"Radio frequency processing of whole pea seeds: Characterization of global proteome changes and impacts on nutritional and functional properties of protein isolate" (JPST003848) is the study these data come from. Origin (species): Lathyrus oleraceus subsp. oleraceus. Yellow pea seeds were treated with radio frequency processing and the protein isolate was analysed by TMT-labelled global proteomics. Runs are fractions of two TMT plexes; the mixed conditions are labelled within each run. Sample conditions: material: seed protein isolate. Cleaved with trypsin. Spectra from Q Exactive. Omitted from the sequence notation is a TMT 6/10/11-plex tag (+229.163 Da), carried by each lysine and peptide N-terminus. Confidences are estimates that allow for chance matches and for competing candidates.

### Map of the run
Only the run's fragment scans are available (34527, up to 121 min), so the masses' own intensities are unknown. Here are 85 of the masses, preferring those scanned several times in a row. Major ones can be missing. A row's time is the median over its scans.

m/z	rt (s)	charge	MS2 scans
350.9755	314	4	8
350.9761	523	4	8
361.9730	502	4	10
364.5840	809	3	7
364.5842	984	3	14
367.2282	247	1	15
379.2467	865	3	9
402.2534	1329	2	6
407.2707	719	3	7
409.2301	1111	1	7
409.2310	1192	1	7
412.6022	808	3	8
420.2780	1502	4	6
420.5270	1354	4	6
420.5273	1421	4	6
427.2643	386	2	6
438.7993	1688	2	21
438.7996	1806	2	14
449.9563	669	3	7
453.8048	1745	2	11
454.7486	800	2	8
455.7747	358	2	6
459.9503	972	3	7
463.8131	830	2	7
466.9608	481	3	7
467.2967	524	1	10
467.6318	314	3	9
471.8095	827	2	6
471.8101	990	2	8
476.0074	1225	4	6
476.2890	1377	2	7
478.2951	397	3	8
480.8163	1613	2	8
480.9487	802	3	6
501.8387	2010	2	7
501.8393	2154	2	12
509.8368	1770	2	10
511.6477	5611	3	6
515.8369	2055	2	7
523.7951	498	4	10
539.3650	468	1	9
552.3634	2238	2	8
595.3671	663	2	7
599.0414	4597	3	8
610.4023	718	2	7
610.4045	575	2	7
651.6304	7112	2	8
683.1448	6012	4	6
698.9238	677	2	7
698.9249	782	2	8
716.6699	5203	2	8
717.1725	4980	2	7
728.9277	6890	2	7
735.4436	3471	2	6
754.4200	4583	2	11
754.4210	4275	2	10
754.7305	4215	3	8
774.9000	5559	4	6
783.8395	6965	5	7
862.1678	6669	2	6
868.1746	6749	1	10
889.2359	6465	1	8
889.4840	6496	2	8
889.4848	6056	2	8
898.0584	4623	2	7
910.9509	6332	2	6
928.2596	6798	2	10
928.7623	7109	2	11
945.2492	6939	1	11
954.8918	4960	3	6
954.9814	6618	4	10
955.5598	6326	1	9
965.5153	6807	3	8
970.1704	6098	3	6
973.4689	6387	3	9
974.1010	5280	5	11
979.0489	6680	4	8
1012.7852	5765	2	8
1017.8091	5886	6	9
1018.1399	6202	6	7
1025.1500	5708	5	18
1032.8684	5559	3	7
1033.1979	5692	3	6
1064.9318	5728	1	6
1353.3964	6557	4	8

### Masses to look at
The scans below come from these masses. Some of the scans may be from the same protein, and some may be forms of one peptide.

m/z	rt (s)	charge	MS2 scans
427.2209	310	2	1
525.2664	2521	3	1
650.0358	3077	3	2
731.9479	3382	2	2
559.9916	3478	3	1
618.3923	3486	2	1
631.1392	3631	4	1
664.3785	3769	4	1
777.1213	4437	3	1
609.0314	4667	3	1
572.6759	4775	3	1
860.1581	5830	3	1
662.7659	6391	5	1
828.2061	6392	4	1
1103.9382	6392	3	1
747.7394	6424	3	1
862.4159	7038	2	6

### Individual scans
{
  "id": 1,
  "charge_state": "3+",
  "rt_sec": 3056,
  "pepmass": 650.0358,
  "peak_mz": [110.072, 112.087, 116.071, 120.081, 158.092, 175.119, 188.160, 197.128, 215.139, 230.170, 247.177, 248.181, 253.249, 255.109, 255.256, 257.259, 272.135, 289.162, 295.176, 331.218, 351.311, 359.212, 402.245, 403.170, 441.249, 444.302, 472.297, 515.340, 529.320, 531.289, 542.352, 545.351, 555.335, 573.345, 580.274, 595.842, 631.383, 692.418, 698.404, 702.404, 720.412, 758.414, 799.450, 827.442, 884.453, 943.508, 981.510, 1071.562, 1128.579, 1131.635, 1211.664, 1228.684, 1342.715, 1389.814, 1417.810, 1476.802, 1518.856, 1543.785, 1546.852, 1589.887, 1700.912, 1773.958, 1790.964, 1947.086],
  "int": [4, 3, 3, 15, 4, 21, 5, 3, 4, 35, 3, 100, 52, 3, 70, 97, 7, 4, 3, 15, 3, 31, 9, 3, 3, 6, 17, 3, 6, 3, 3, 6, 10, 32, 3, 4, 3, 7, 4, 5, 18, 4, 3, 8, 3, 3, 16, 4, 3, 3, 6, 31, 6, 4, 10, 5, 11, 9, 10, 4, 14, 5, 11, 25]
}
First choice: EAFR[+14.0157]QSVVNTLERR, long shot, 30%
From: glycine--tRNA ligase (KIW84_036266, A0A9D4Y4F8), if the peptide is right
Assigned peaks: 175.119 is y1+ +R, 331.218 is y2+ +R, 573.345 is y4+ +LE, 1518.856 is y12+, 1589.887 is y13+ +A, 359.212 is b1+ +E, 1773.958 is b13+, 158.092 is y1-NH3+, 555.335 is y4-H2O+, 112.087 is immonium R-NH3, 120.081 is immonium F, 230.170 is tag ion

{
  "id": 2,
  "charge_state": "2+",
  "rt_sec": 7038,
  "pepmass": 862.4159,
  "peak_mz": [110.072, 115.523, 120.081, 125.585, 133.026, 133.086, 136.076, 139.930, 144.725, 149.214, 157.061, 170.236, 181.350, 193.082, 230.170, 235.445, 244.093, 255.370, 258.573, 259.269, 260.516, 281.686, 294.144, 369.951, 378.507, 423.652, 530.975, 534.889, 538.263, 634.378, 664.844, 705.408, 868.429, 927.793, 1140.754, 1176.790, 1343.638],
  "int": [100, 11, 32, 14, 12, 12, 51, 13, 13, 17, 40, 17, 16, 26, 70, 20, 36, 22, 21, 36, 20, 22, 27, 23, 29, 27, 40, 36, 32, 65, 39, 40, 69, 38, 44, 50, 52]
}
First choice: no reliable match

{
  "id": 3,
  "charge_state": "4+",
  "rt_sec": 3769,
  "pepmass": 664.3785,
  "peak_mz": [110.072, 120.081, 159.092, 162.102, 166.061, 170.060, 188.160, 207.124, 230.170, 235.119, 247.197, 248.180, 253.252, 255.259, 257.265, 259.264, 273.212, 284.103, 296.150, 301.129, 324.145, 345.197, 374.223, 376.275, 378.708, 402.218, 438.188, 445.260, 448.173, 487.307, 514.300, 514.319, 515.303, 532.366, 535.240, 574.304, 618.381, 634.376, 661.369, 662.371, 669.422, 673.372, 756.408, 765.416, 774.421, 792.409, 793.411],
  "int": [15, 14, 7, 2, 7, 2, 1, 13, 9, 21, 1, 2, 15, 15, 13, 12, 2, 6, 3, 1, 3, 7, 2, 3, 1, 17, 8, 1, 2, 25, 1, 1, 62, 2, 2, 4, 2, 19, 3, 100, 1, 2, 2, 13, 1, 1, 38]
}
First choice: SGAEVTVASAANSLSVQALHGVK, very likely, 90%
From: Protein DJ-1 B (KIW84_056706, A0A9D4X3Y5)
Assigned peaks: 376.275 is y1+ +K, 532.366 is y3+ +GV, 669.422 is y4+ +H, 661.369 is y18+++, 374.223 is b2+ +SG, 445.260 is b3+ +A, 574.304 is b4+ +E, 673.372 is b5+ +V, 774.421 is b6+ +T, 756.408 is b6-H2O+, 110.072 is immonium H, 230.170 is tag ion

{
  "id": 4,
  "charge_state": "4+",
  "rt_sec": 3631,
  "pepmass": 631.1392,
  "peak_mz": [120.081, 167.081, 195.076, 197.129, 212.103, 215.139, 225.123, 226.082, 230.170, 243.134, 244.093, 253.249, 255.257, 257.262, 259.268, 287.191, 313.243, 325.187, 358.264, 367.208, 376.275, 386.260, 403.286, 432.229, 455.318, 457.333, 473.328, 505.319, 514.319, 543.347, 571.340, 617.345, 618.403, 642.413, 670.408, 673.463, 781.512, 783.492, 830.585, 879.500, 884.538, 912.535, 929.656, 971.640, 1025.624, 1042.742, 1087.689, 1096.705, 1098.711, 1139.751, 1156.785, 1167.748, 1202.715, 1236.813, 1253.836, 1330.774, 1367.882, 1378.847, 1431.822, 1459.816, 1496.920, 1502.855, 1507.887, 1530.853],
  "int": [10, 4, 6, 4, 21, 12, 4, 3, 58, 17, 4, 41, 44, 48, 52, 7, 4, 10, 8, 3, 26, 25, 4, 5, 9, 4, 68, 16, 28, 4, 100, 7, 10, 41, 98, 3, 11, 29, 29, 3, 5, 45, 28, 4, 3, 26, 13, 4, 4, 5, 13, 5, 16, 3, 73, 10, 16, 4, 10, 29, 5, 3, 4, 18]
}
First choice: GVQGVIEIENPNLVKPK, near certain, 99%
From: C2 domain-containing protein (KIW84_073051, A0A9D4VPU0)
Assigned peaks: 376.275 is y1+ +K, 473.328 is y2+ +P, 830.585 is y3+ +K, 929.656 is y4+ +V, 1042.742 is y5+ +L, 1156.785 is y6+ +N, 1253.836 is y7+ +P, 1367.882 is y8+ +N, 1496.920 is y9+ +E, 287.191 is b1+ +G, 386.260 is b2+ +V, 514.319 is b3+ +Q, 571.340 is b4+ +G, 670.408 is b5+ +V, 783.492 is b6+ +I, 912.535 is b7+ +E, 1025.624 is b8+ +I, 455.318 is y2-H2O+, 1139.751 is y6-NH3+, 1236.813 is y7-NH3+, 358.264 is a2+, 543.347 is a4+, 642.413 is a5+, 884.538 is a7+, 212.103 is internal-NP, 215.139 is internal-IE-CO, 225.123 is internal-IE-H2O, 226.082 is internal-EN-H2O, 243.134 is internal-IE, 244.093 is internal-EN, 325.187 is internal-PNL, 457.333 is internal-VK, 781.512 is internal-PNLVK, 230.170 is tag ion

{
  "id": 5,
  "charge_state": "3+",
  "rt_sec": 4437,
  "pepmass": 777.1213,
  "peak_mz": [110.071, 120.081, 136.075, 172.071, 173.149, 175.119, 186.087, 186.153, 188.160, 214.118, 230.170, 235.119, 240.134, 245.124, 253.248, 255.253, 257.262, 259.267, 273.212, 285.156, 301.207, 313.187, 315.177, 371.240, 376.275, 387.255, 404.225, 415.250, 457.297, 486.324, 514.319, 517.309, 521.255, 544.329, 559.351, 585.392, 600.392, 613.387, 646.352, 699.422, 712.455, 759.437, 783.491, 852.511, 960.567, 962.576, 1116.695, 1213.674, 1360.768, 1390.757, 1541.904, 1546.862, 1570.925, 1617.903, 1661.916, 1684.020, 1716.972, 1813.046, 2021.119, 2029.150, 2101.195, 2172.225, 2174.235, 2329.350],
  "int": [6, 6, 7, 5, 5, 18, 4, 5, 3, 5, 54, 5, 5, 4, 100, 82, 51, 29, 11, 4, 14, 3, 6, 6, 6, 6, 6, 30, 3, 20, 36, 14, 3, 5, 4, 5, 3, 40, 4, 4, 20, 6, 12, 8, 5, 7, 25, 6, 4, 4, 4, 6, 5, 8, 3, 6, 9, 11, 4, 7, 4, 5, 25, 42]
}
First choice: ANVVVASVEDKLEIAASR, near certain, 99%
From: Protein DJ-1 B (KIW84_056706, A0A9D4X3Y5)
Assigned peaks: 175.119 is y1+ +R, 404.225 is y4+ +AAS, 517.309 is y5+ +I, 646.352 is y6+ +E, 759.437 is y7+ +L, 1116.695 is y8+ +K, 1360.768 is y10+ +ED, 1546.862 is y12+ +SV, 1617.903 is y13+ +A, 1716.972 is y14+ +V, 2029.150 is y17+ +NVV, 301.207 is b1+ +A, 415.250 is b2+ +N, 514.319 is b3+ +V, 613.387 is b4+ +V, 712.455 is b5+ +V, 783.491 is b6+ +A, 1570.925 is b11+, 1684.020 is b12+ +L, 1813.046 is b13+ +E, 245.124 is y2-NH3+, 315.177 is y3-H2O+, 852.511 is b7-H2O+, 273.212 is a1+, 387.255 is a2+, 486.324 is a3+, 585.392 is a4+, 2329.350 is precursor+, 313.187 is internal-NVV, 600.392 is internal-KLE, 230.170 is tag ion

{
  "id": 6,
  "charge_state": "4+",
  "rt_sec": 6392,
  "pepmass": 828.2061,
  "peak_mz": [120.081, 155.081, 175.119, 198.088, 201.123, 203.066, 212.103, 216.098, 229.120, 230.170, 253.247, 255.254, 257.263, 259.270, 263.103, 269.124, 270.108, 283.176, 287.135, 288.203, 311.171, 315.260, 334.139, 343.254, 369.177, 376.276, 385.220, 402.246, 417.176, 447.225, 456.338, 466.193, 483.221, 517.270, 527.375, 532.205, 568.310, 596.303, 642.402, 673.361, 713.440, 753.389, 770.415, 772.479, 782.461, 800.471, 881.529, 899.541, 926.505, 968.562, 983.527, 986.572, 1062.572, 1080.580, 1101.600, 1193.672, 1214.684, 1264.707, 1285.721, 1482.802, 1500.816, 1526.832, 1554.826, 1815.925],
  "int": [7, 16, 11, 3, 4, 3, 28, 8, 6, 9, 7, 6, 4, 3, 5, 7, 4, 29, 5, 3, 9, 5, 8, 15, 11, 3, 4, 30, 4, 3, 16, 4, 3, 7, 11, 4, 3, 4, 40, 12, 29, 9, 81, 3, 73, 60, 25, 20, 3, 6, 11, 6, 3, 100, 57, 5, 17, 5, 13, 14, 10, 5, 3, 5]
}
First choice: IIADASVSDIANTAFDLVALPGGVPGVDNLR, near certain, 99%
From: Protein DJ-1 B (KIW84_056706, A0A9D4X3Y5)
Assigned peaks: 175.119 is y1+ +R, 288.203 is y2+ +L, 402.246 is y3+ +N, 517.270 is y4+ +D, 673.361 is y6+ +GV, 770.415 is y7+ +P, 926.505 is y9+ +GV, 983.527 is y10+ +G, 1080.580 is y11+ +P, 1193.672 is y12+ +L, 1264.707 is y13+ +A, 343.254 is b1+ +I, 456.338 is b2+ +I, 527.375 is b3+ +A, 642.402 is b4+ +D, 713.440 is b5+ +A, 800.471 is b6+ +S, 899.541 is b7+ +V, 986.572 is b8+ +S, 1101.600 is b9+ +D, 1214.684 is b10+ +I, 1285.721 is b11+ +A, 1500.816 is b13+ +NT, 385.220 is y3-NH3+, 753.389 is y7-NH3+, 1062.572 is y11-H2O+, 782.461 is b6-H2O+, 881.529 is b7-H2O+, 968.562 is b8-H2O+, 1482.802 is b13-H2O+, 1554.826 is b14-NH3+, 1815.925 is b16-H2O+, 315.260 is a1+, 772.479 is a6+, 155.081 is internal-PG, 198.088 is internal-NT-H2O, 201.123 is internal-DI-CO, 203.066 is internal-SD, 212.103 is internal-PGG, 216.098 is internal-NT, 229.120 is internal-DI, 263.103 is internal-FD, 269.124 is internal-ANT-H2O, 287.135 is internal-ANT, 311.171 is internal-PGGV, 334.139 is internal-AFD, 369.177 is internal-PGVD, 447.225 is internal-AFDL, 483.221 is internal-PGVDN, 596.303 is internal-PGVDNL, 120.081 is immonium F, 230.170 is tag ion

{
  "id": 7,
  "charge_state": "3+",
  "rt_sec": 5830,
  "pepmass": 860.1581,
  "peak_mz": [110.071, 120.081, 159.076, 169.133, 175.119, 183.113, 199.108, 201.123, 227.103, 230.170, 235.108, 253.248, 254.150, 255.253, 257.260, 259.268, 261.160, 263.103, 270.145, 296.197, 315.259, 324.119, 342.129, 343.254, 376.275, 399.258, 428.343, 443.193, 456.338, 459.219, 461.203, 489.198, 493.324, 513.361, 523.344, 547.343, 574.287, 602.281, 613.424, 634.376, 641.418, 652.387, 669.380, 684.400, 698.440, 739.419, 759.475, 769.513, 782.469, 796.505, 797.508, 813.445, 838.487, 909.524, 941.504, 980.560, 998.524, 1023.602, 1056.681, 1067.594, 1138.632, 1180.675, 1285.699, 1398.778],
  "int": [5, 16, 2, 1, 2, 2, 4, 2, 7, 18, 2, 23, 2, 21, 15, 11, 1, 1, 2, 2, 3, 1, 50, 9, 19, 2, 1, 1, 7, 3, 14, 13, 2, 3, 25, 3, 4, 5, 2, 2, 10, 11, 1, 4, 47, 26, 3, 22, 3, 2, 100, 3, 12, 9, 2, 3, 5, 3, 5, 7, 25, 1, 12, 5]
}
First choice: LIGQGVPEDFLISAAVSEFK, near certain, 99%
From: Superoxide dismutase copper chaperone (KIW84_042147, A0A9D5AQ83)
Assigned peaks: 376.275 is y1+ +K, 523.344 is y2+ +F, 652.387 is y3+ +E, 739.419 is y4+ +S, 838.487 is y5+ +V, 909.524 is y6+ +A, 980.560 is y7+ +A, 1067.594 is y8+ +S, 1180.675 is y9+ +I, 343.254 is b1+ +L, 456.338 is b2+ +I, 513.361 is b3+ +G, 641.418 is b4+ +Q, 698.440 is b5+ +G, 797.508 is b6+ +V, 1023.602 is b8+ +PE, 1138.632 is b9+ +D, 1285.699 is b10+ +F, 1398.778 is b11+ +L, 634.376 is y3-H2O+, 315.259 is a1+, 428.343 is a2+, 613.424 is a4+, 769.513 is a6+, 159.076 is internal-SA, 183.113 is internal-IS-H2O, 199.108 is internal-PE-CO, 201.123 is internal-IS, 227.103 is internal-PE, 235.108 is internal-DF-CO, 254.150 is internal-GVP, 261.160 is internal-FL, 263.103 is internal-DF, 324.119 is internal-PED-H2O, 342.129 is internal-PED, 489.198 is internal-PEDF, 602.281 is internal-PEDFL, 120.081 is immonium F, 230.170 is tag ion

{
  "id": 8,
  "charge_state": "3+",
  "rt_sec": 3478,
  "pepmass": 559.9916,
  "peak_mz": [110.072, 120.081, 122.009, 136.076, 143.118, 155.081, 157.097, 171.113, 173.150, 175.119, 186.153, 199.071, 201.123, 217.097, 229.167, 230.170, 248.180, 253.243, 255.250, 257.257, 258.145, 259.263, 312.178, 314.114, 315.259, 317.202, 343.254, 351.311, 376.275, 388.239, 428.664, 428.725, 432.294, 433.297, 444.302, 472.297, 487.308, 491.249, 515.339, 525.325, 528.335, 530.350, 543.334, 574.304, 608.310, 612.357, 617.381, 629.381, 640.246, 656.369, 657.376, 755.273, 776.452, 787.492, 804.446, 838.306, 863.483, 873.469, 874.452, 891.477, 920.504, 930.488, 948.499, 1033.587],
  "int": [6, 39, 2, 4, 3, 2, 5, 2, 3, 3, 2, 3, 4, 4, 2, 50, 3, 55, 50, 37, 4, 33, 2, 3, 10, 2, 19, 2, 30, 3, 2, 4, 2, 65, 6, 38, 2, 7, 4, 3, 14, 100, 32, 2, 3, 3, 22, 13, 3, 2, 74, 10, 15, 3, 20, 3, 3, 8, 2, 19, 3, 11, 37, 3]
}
First choice: IEANFSGLSPGK, near certain, 99%
From: Superoxide dismutase copper chaperone (KIW84_042147, A0A9D5AQ83)
Assigned peaks: 376.275 is y1+ +K, 433.297 is y2+ +G, 530.350 is y3+ +P, 617.381 is y4+ +S, 787.492 is y6+ +GL, 343.254 is b1+ +I, 472.297 is b2+ +E, 543.334 is b3+ +A, 657.376 is b4+ +N, 804.446 is b5+ +F, 891.477 is b6+ +S, 948.499 is b7+ +G, 525.325 is b3-H2O+, 873.469 is b6-H2O+, 874.452 is b6-NH3+, 930.488 is b7-H2O+, 315.259 is a1+, 444.302 is a2+, 515.339 is a3+, 629.381 is a4+, 776.452 is a5+, 863.483 is a6+, 920.504 is a7+, 143.118 is internal-GL-CO, 155.081 is internal-PG, 171.113 is internal-GL, 201.123 is internal-LS, 258.145 is internal-SGL, 120.081 is immonium F, 230.170 is tag ion

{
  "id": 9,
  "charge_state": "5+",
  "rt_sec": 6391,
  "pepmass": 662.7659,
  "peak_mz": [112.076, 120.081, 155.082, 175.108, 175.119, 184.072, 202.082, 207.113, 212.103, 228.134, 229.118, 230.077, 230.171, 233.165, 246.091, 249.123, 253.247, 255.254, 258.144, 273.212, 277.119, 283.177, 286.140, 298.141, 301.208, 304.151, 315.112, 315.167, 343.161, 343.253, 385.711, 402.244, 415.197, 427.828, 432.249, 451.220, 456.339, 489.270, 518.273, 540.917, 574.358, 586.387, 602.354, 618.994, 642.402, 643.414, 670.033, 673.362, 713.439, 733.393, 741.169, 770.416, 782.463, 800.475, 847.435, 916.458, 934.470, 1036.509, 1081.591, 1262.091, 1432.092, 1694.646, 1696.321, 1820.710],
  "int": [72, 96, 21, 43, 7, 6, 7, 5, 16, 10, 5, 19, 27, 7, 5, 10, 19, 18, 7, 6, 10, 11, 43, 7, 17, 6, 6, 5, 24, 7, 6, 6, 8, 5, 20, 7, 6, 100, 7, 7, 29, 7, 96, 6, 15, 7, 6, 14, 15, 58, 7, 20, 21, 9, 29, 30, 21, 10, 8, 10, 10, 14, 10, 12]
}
The same neutral mass as scan 6, at another charge and at about the same time. Recurring here: scan 6's b2+, b4+, b5+, b6+, y1+, y3+, y6+ and y7+.
First choice: IIADASVSDIANTAFDLVALPGGVPGVDNLR, very likely, 90%
From: Protein DJ-1 B (KIW84_056706, A0A9D4X3Y5)
Assigned peaks: 175.119 is y1+ +R, 402.244 is y3+ +NL, 673.362 is y6+ +GVD, 770.416 is y7+ +P, 385.711 is y7++, 343.253 is b1+ +I, 456.339 is b2+ +I, 642.402 is b4+ +AD, 713.439 is b5+ +A, 800.475 is b6+ +S, 782.463 is b6-H2O+, 120.081 is immonium F, 230.171 is tag ion

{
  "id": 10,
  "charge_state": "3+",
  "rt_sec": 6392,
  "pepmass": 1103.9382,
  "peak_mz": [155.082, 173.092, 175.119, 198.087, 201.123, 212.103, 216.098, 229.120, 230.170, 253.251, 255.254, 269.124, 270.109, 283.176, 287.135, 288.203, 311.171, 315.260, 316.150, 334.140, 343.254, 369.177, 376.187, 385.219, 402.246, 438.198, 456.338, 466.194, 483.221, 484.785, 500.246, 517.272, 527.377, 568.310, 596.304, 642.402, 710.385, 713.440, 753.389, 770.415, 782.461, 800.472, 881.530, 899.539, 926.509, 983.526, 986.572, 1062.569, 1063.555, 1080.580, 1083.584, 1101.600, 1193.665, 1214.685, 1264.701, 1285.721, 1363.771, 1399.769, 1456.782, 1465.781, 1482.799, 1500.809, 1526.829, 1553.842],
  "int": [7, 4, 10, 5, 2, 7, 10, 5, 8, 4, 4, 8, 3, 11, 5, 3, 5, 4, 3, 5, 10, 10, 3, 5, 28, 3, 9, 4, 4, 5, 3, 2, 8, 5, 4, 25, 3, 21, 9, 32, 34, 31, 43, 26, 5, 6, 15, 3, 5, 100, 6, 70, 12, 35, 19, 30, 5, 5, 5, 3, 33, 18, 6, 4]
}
Same neutral mass as scan 9, at another charge and at about the same time. Shared peaks include scan 9's b1+, b2+, b4+, b5+, b6+, y1+, y3+ and y7+.
First choice: IIADASVSDIANTAFDLVALPGGVPGVDNLR, near certain, 99%
From: Protein DJ-1 B (KIW84_056706, A0A9D4X3Y5)
Assigned peaks: 175.119 is y1+ +R, 288.203 is y2+ +L, 402.246 is y3+ +N, 517.272 is y4+ +D, 770.415 is y7+ +PGV, 926.509 is y9+ +GV, 983.526 is y10+ +G, 1080.580 is y11+ +P, 1193.665 is y12+ +L, 1264.701 is y13+ +A, 1363.771 is y14+ +V, 343.254 is b1+ +I, 456.338 is b2+ +I, 527.377 is b3+ +A, 642.402 is b4+ +D, 713.440 is b5+ +A, 800.472 is b6+ +S, 899.539 is b7+ +V, 986.572 is b8+ +S, 1101.600 is b9+ +D, 1214.685 is b10+ +I, 1285.721 is b11+ +A, 1399.769 is b12+ +N, 1500.809 is b13+ +T, 385.219 is y3-NH3+, 500.246 is y4-NH3+, 753.389 is y7-NH3+, 1062.569 is y11-H2O+, 1063.555 is y11-NH3+, 782.461 is b6-H2O+, 881.530 is b7-H2O+, 1083.584 is b9-H2O+, 1482.799 is b13-H2O+, 1553.842 is b14-H2O+, 315.260 is a1+, 155.082 is internal-PG, 173.092 is internal-TA, 198.087 is internal-NT-H2O, 201.123 is internal-DI-CO, 212.103 is internal-PGG, 216.098 is internal-NT, 229.120 is internal-DI, 269.124 is internal-ANT-H2O, 287.135 is internal-ANT, 311.171 is internal-PGGV, 316.150 is internal-SDI, 334.140 is internal-AFD, 369.177 is internal-PGVD, 376.187 is internal-FDL, 483.221 is internal-PGVDN, 596.304 is internal-PGVDNL, 230.170 is tag ion

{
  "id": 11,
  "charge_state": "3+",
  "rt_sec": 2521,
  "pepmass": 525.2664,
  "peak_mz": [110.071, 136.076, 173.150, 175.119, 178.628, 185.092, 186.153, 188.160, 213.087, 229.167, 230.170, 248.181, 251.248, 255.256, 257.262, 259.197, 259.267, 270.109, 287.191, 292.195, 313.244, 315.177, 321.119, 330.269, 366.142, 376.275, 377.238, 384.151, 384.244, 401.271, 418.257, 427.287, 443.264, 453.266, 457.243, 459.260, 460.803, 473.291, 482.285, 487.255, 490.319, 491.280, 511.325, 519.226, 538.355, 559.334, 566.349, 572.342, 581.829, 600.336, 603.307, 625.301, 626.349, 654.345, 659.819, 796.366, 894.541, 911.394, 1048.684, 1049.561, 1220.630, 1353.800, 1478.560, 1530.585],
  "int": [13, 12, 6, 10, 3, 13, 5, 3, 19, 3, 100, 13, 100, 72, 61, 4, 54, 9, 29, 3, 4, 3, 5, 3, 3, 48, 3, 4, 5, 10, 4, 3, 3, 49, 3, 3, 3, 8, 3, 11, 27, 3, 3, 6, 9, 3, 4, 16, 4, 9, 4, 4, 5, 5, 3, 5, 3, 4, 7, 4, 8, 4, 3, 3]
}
First choice: unidentified

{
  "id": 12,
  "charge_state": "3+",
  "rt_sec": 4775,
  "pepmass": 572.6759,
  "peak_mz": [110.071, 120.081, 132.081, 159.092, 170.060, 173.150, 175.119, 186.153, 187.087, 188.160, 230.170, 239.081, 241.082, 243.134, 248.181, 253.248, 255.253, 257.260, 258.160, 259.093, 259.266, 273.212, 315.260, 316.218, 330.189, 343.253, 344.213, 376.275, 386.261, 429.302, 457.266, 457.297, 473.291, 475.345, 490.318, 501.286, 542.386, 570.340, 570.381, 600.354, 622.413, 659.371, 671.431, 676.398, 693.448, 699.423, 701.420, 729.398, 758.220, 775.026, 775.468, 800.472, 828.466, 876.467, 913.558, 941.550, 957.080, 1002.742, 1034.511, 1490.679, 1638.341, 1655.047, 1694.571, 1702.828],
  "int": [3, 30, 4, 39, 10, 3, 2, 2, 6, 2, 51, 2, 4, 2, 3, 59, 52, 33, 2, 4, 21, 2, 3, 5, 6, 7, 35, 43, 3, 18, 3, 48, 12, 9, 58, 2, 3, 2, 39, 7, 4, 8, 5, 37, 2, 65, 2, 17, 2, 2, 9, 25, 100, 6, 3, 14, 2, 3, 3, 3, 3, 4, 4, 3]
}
First choice: NILEEIVWNK, near certain, 99%
From: indole-3-glycerol-phosphate synthase (KIW84_020963, A0A9D5B8N4)
Assigned peaks: 376.275 is y1+ +K, 490.318 is y2+ +N, 676.398 is y3+ +W, 775.468 is y4+ +V, 344.213 is b1+ +N, 457.297 is b2+ +I, 570.381 is b3+ +L, 699.423 is b4+ +E, 828.466 is b5+ +E, 941.550 is b6+ +I, 473.291 is y2-NH3+, 659.371 is y3-NH3+, 330.189 is y3-NH3++, 316.218 is a1+, 429.302 is a2+, 542.386 is a3+, 671.431 is a4+, 800.472 is a5+, 913.558 is a6+, 241.082 is internal-EE-H2O, 243.134 is internal-LE, 259.093 is internal-EE, 159.092 is immonium W, 230.170 is tag ion

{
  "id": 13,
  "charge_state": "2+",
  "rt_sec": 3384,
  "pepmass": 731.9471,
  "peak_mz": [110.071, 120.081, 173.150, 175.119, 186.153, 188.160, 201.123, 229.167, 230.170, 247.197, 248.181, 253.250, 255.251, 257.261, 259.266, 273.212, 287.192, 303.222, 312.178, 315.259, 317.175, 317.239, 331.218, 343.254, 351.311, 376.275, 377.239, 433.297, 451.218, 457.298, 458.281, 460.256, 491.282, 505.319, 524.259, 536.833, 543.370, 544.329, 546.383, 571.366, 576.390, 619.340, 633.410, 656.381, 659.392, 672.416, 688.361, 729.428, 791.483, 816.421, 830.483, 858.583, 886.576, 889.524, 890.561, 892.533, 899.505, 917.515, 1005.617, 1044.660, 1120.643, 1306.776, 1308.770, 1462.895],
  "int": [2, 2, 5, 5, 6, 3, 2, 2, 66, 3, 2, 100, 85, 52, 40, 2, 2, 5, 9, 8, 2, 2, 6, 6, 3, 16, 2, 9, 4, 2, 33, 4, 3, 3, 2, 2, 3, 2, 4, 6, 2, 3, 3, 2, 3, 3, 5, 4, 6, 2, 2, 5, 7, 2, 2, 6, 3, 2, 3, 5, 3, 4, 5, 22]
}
First choice: IDITGTSIGK, near certain, 99%
From: glycine--tRNA ligase (KIW84_036266, A0A9D4Y4F8)
Assigned peaks: 376.275 is y1+ +K, 433.297 is y2+ +G, 546.383 is y3+ +I, 633.410 is y4+ +S, 791.483 is y6+ +GT, 892.533 is y7+ +T, 1005.617 is y8+ +I, 1120.643 is y9+ +D, 343.254 is b1+ +I, 458.281 is b2+ +D, 571.366 is b3+ +I, 672.416 is b4+ +T, 729.428 is b5+ +G, 830.483 is b6+ +T, 917.515 is b7+ +S, 899.505 is b7-H2O+, 315.259 is a1+, 543.370 is a3+, 889.524 is a7+, 1462.895 is precursor+, 230.170 is tag ion

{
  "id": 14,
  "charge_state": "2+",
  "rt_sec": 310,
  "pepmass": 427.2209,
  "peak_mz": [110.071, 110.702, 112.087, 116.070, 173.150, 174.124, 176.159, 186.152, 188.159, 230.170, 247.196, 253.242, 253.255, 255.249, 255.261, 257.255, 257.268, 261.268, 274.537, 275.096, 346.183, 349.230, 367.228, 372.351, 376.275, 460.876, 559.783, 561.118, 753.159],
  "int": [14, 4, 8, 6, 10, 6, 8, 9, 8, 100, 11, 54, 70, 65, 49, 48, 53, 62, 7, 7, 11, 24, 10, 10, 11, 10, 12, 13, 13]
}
First choice: unknown

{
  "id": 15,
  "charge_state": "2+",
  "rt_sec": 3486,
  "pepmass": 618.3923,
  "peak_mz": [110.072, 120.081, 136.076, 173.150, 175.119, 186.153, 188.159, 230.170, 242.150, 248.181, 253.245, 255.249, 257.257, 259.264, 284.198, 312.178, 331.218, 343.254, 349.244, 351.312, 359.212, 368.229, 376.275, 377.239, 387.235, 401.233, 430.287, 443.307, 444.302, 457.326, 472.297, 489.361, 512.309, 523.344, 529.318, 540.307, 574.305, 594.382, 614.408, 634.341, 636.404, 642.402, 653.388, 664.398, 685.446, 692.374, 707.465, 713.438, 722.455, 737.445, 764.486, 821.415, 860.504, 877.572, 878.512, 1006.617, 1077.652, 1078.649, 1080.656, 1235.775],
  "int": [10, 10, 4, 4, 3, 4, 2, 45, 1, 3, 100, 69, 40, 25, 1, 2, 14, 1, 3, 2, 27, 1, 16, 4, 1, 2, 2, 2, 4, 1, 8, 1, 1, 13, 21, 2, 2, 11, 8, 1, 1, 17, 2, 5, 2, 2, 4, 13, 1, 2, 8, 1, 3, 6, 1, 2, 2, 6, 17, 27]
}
First choice: ELGLAFK, near certain, 99%
From: glycine--tRNA ligase (KIW84_036266, A0A9D4Y4F8)
Assigned peaks: 376.275 is y1+ +K, 523.344 is y2+ +F, 594.382 is y3+ +A, 707.465 is y4+ +L, 764.486 is y5+ +G, 877.572 is y6+ +L, 359.212 is b1+ +E, 472.297 is b2+ +L, 529.318 is b3+ +G, 642.402 is b4+ +L, 713.438 is b5+ +A, 860.504 is b6+ +F, 331.218 is a1+, 444.302 is a2+, 614.408 is a4+, 685.446 is a5+, 1235.775 is precursor+, 242.150 is internal-GLA, 284.198 is internal-LGL, 120.081 is immonium F, 230.170 is tag ion

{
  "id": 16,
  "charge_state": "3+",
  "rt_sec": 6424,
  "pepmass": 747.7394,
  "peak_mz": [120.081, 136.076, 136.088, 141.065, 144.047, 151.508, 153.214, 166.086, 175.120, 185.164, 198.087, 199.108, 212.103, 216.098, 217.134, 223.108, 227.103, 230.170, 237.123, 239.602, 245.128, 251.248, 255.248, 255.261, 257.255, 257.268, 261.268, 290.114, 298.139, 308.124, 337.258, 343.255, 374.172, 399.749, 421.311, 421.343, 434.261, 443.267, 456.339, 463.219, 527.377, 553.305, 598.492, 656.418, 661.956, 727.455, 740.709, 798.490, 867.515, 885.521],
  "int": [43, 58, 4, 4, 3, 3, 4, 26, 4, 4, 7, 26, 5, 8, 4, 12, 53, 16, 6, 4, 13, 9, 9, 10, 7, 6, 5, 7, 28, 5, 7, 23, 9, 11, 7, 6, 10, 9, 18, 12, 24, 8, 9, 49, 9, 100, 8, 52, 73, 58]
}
First choice: LLAEAASYGSQLVVFPEAF, near certain, 99%
From: 3-cyanoalanine hydratase (KIW84_074379, A0A9D4VSN1)
Assigned peaks: 166.086 is y1+ +F, 237.123 is y2+ +A, 463.219 is y4+ +PE, 343.255 is b1+ +L, 456.339 is b2+ +L, 527.377 is b3+ +A, 656.418 is b4+ +E, 727.455 is b5+ +A, 798.490 is b6+ +A, 885.521 is b7+ +S, 867.515 is b7-H2O+, 198.087 is internal-SQ-H2O, 199.108 is internal-PE-CO, 216.098 is internal-SQ, 217.134 is internal-FP-CO, 227.103 is internal-PE, 245.128 is internal-FP, 290.114 is internal-SYG-H2O, 298.139 is internal-PEA, 308.124 is internal-SYG, 374.172 is internal-FPE, 443.267 is internal-VVFP, 120.081 is immonium F, 136.076 is immonium Y, 230.170 is tag ion

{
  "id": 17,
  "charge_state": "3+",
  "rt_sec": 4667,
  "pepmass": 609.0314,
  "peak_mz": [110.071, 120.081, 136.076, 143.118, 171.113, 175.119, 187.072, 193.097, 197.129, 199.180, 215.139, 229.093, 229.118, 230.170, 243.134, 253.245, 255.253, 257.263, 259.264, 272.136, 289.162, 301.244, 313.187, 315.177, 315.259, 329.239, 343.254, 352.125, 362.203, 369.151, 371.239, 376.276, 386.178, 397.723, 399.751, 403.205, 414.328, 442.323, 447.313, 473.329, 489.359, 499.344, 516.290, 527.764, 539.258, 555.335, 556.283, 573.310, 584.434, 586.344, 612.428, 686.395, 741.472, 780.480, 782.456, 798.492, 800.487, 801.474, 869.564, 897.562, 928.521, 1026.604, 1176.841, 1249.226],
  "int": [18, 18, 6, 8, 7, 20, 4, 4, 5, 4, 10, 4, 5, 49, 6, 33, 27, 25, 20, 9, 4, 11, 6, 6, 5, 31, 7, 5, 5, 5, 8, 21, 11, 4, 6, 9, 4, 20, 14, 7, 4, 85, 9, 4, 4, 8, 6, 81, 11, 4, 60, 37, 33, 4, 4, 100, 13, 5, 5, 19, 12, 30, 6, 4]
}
First choice: VLGIEGVELIGINNR, near certain, 99%
From: indole-3-glycerol-phosphate synthase (KIW84_020963, A0A9D5B8N4)
Assigned peaks: 175.119 is y1+ +R, 289.162 is y2+ +N, 403.205 is y3+ +N, 516.290 is y4+ +I, 573.310 is y5+ +G, 686.395 is y6+ +I, 928.521 is y8+ +EL, 329.239 is b1+ +V, 442.323 is b2+ +L, 499.344 is b3+ +G, 612.428 is b4+ +I, 741.472 is b5+ +E, 798.492 is b6+ +G, 897.562 is b7+ +V, 1026.604 is b8+ +E, 272.136 is y2-NH3+, 386.178 is y3-NH3+, 556.283 is y5-NH3+, 782.456 is y7-NH3+, 780.480 is b6-H2O+, 301.244 is a1+, 414.328 is a2+, 584.434 is a4+, 869.564 is a7+, 143.118 is internal-LG-CO, 171.113 is internal-LG, 187.072 is internal-EG, 215.139 is internal-IE-CO, 229.093 is internal-NN, 229.118 is internal-VE, 243.134 is internal-IE, 230.170 is tag ion

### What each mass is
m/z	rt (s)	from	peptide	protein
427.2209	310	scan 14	no label	-
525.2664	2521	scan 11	no label	-
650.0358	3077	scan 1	EAFR[+14.0157]QSVVNTLERR (only a guess)	glycine--tRNA ligase (A0A9D4Y4F8), if the peptide is right
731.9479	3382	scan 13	IDITGTSIGK	glycine--tRNA ligase (A0A9D4Y4F8)
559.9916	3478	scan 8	IEANFSGLSPGK	Superoxide dismutase copper chaperone (A0A9D5AQ83)
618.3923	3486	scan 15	ELGLAFK	glycine--tRNA ligase (A0A9D4Y4F8)
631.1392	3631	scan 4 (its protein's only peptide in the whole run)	GVQGVIEIENPNLVKPK	C2 domain-containing protein (A0A9D4VPU0) (rests on one peptide)
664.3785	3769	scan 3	SGAEVTVASAANSLSVQALHGVK	Protein DJ-1 B (A0A9D4X3Y5)
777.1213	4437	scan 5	ANVVVASVEDKLEIAASR	Protein DJ-1 B (A0A9D4X3Y5)
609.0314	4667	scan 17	VLGIEGVELIGINNR	indole-3-glycerol-phosphate synthase (A0A9D5B8N4)
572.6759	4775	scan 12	NILEEIVWNK	indole-3-glycerol-phosphate synthase (A0A9D5B8N4)
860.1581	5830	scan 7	LIGQGVPEDFLISAAVSEFK	Superoxide dismutase copper chaperone (A0A9D5AQ83)
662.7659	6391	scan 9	IIADASVSDIANTAFDLVALPGGVPGVDNLR	Protein DJ-1 B (A0A9D4X3Y5)
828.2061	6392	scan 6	IIADASVSDIANTAFDLVALPGGVPGVDNLR	Protein DJ-1 B (A0A9D4X3Y5)
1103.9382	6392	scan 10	IIADASVSDIANTAFDLVALPGGVPGVDNLR	Protein DJ-1 B (A0A9D4X3Y5)
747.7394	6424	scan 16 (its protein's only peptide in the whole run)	LLAEAASYGSQLVVFPEAF	3-cyanoalanine hydratase (A0A9D4VSN1) (rests on one peptide)
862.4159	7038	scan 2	no label	-

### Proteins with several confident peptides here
- Scans 3, 5, 6, 9 and 10: 3 peptides of Protein DJ-1 B (KIW84_056706, A0A9D4X3Y5). These scans cover residues 74-127 and 281-298 of its 437 residues.
- Scans 7 and 8: 2 peptides of Superoxide dismutase copper chaperone (KIW84_042147, A0A9D5AQ83). These scans cover residues 145-164 and 184-195 of its 314 residues.
- Scans 12 and 17: 2 peptides of indole-3-glycerol-phosphate synthase (KIW84_020963, A0A9D5B8N4). These scans cover residues 163-172 and 342-356 of its 436 residues.
- Scans 13 and 15: 2 peptides of glycine--tRNA ligase (KIW84_036266, A0A9D4Y4F8). These scans cover residues 490-496 and 639-648 of its 719 residues. Scan 1 may belong here too.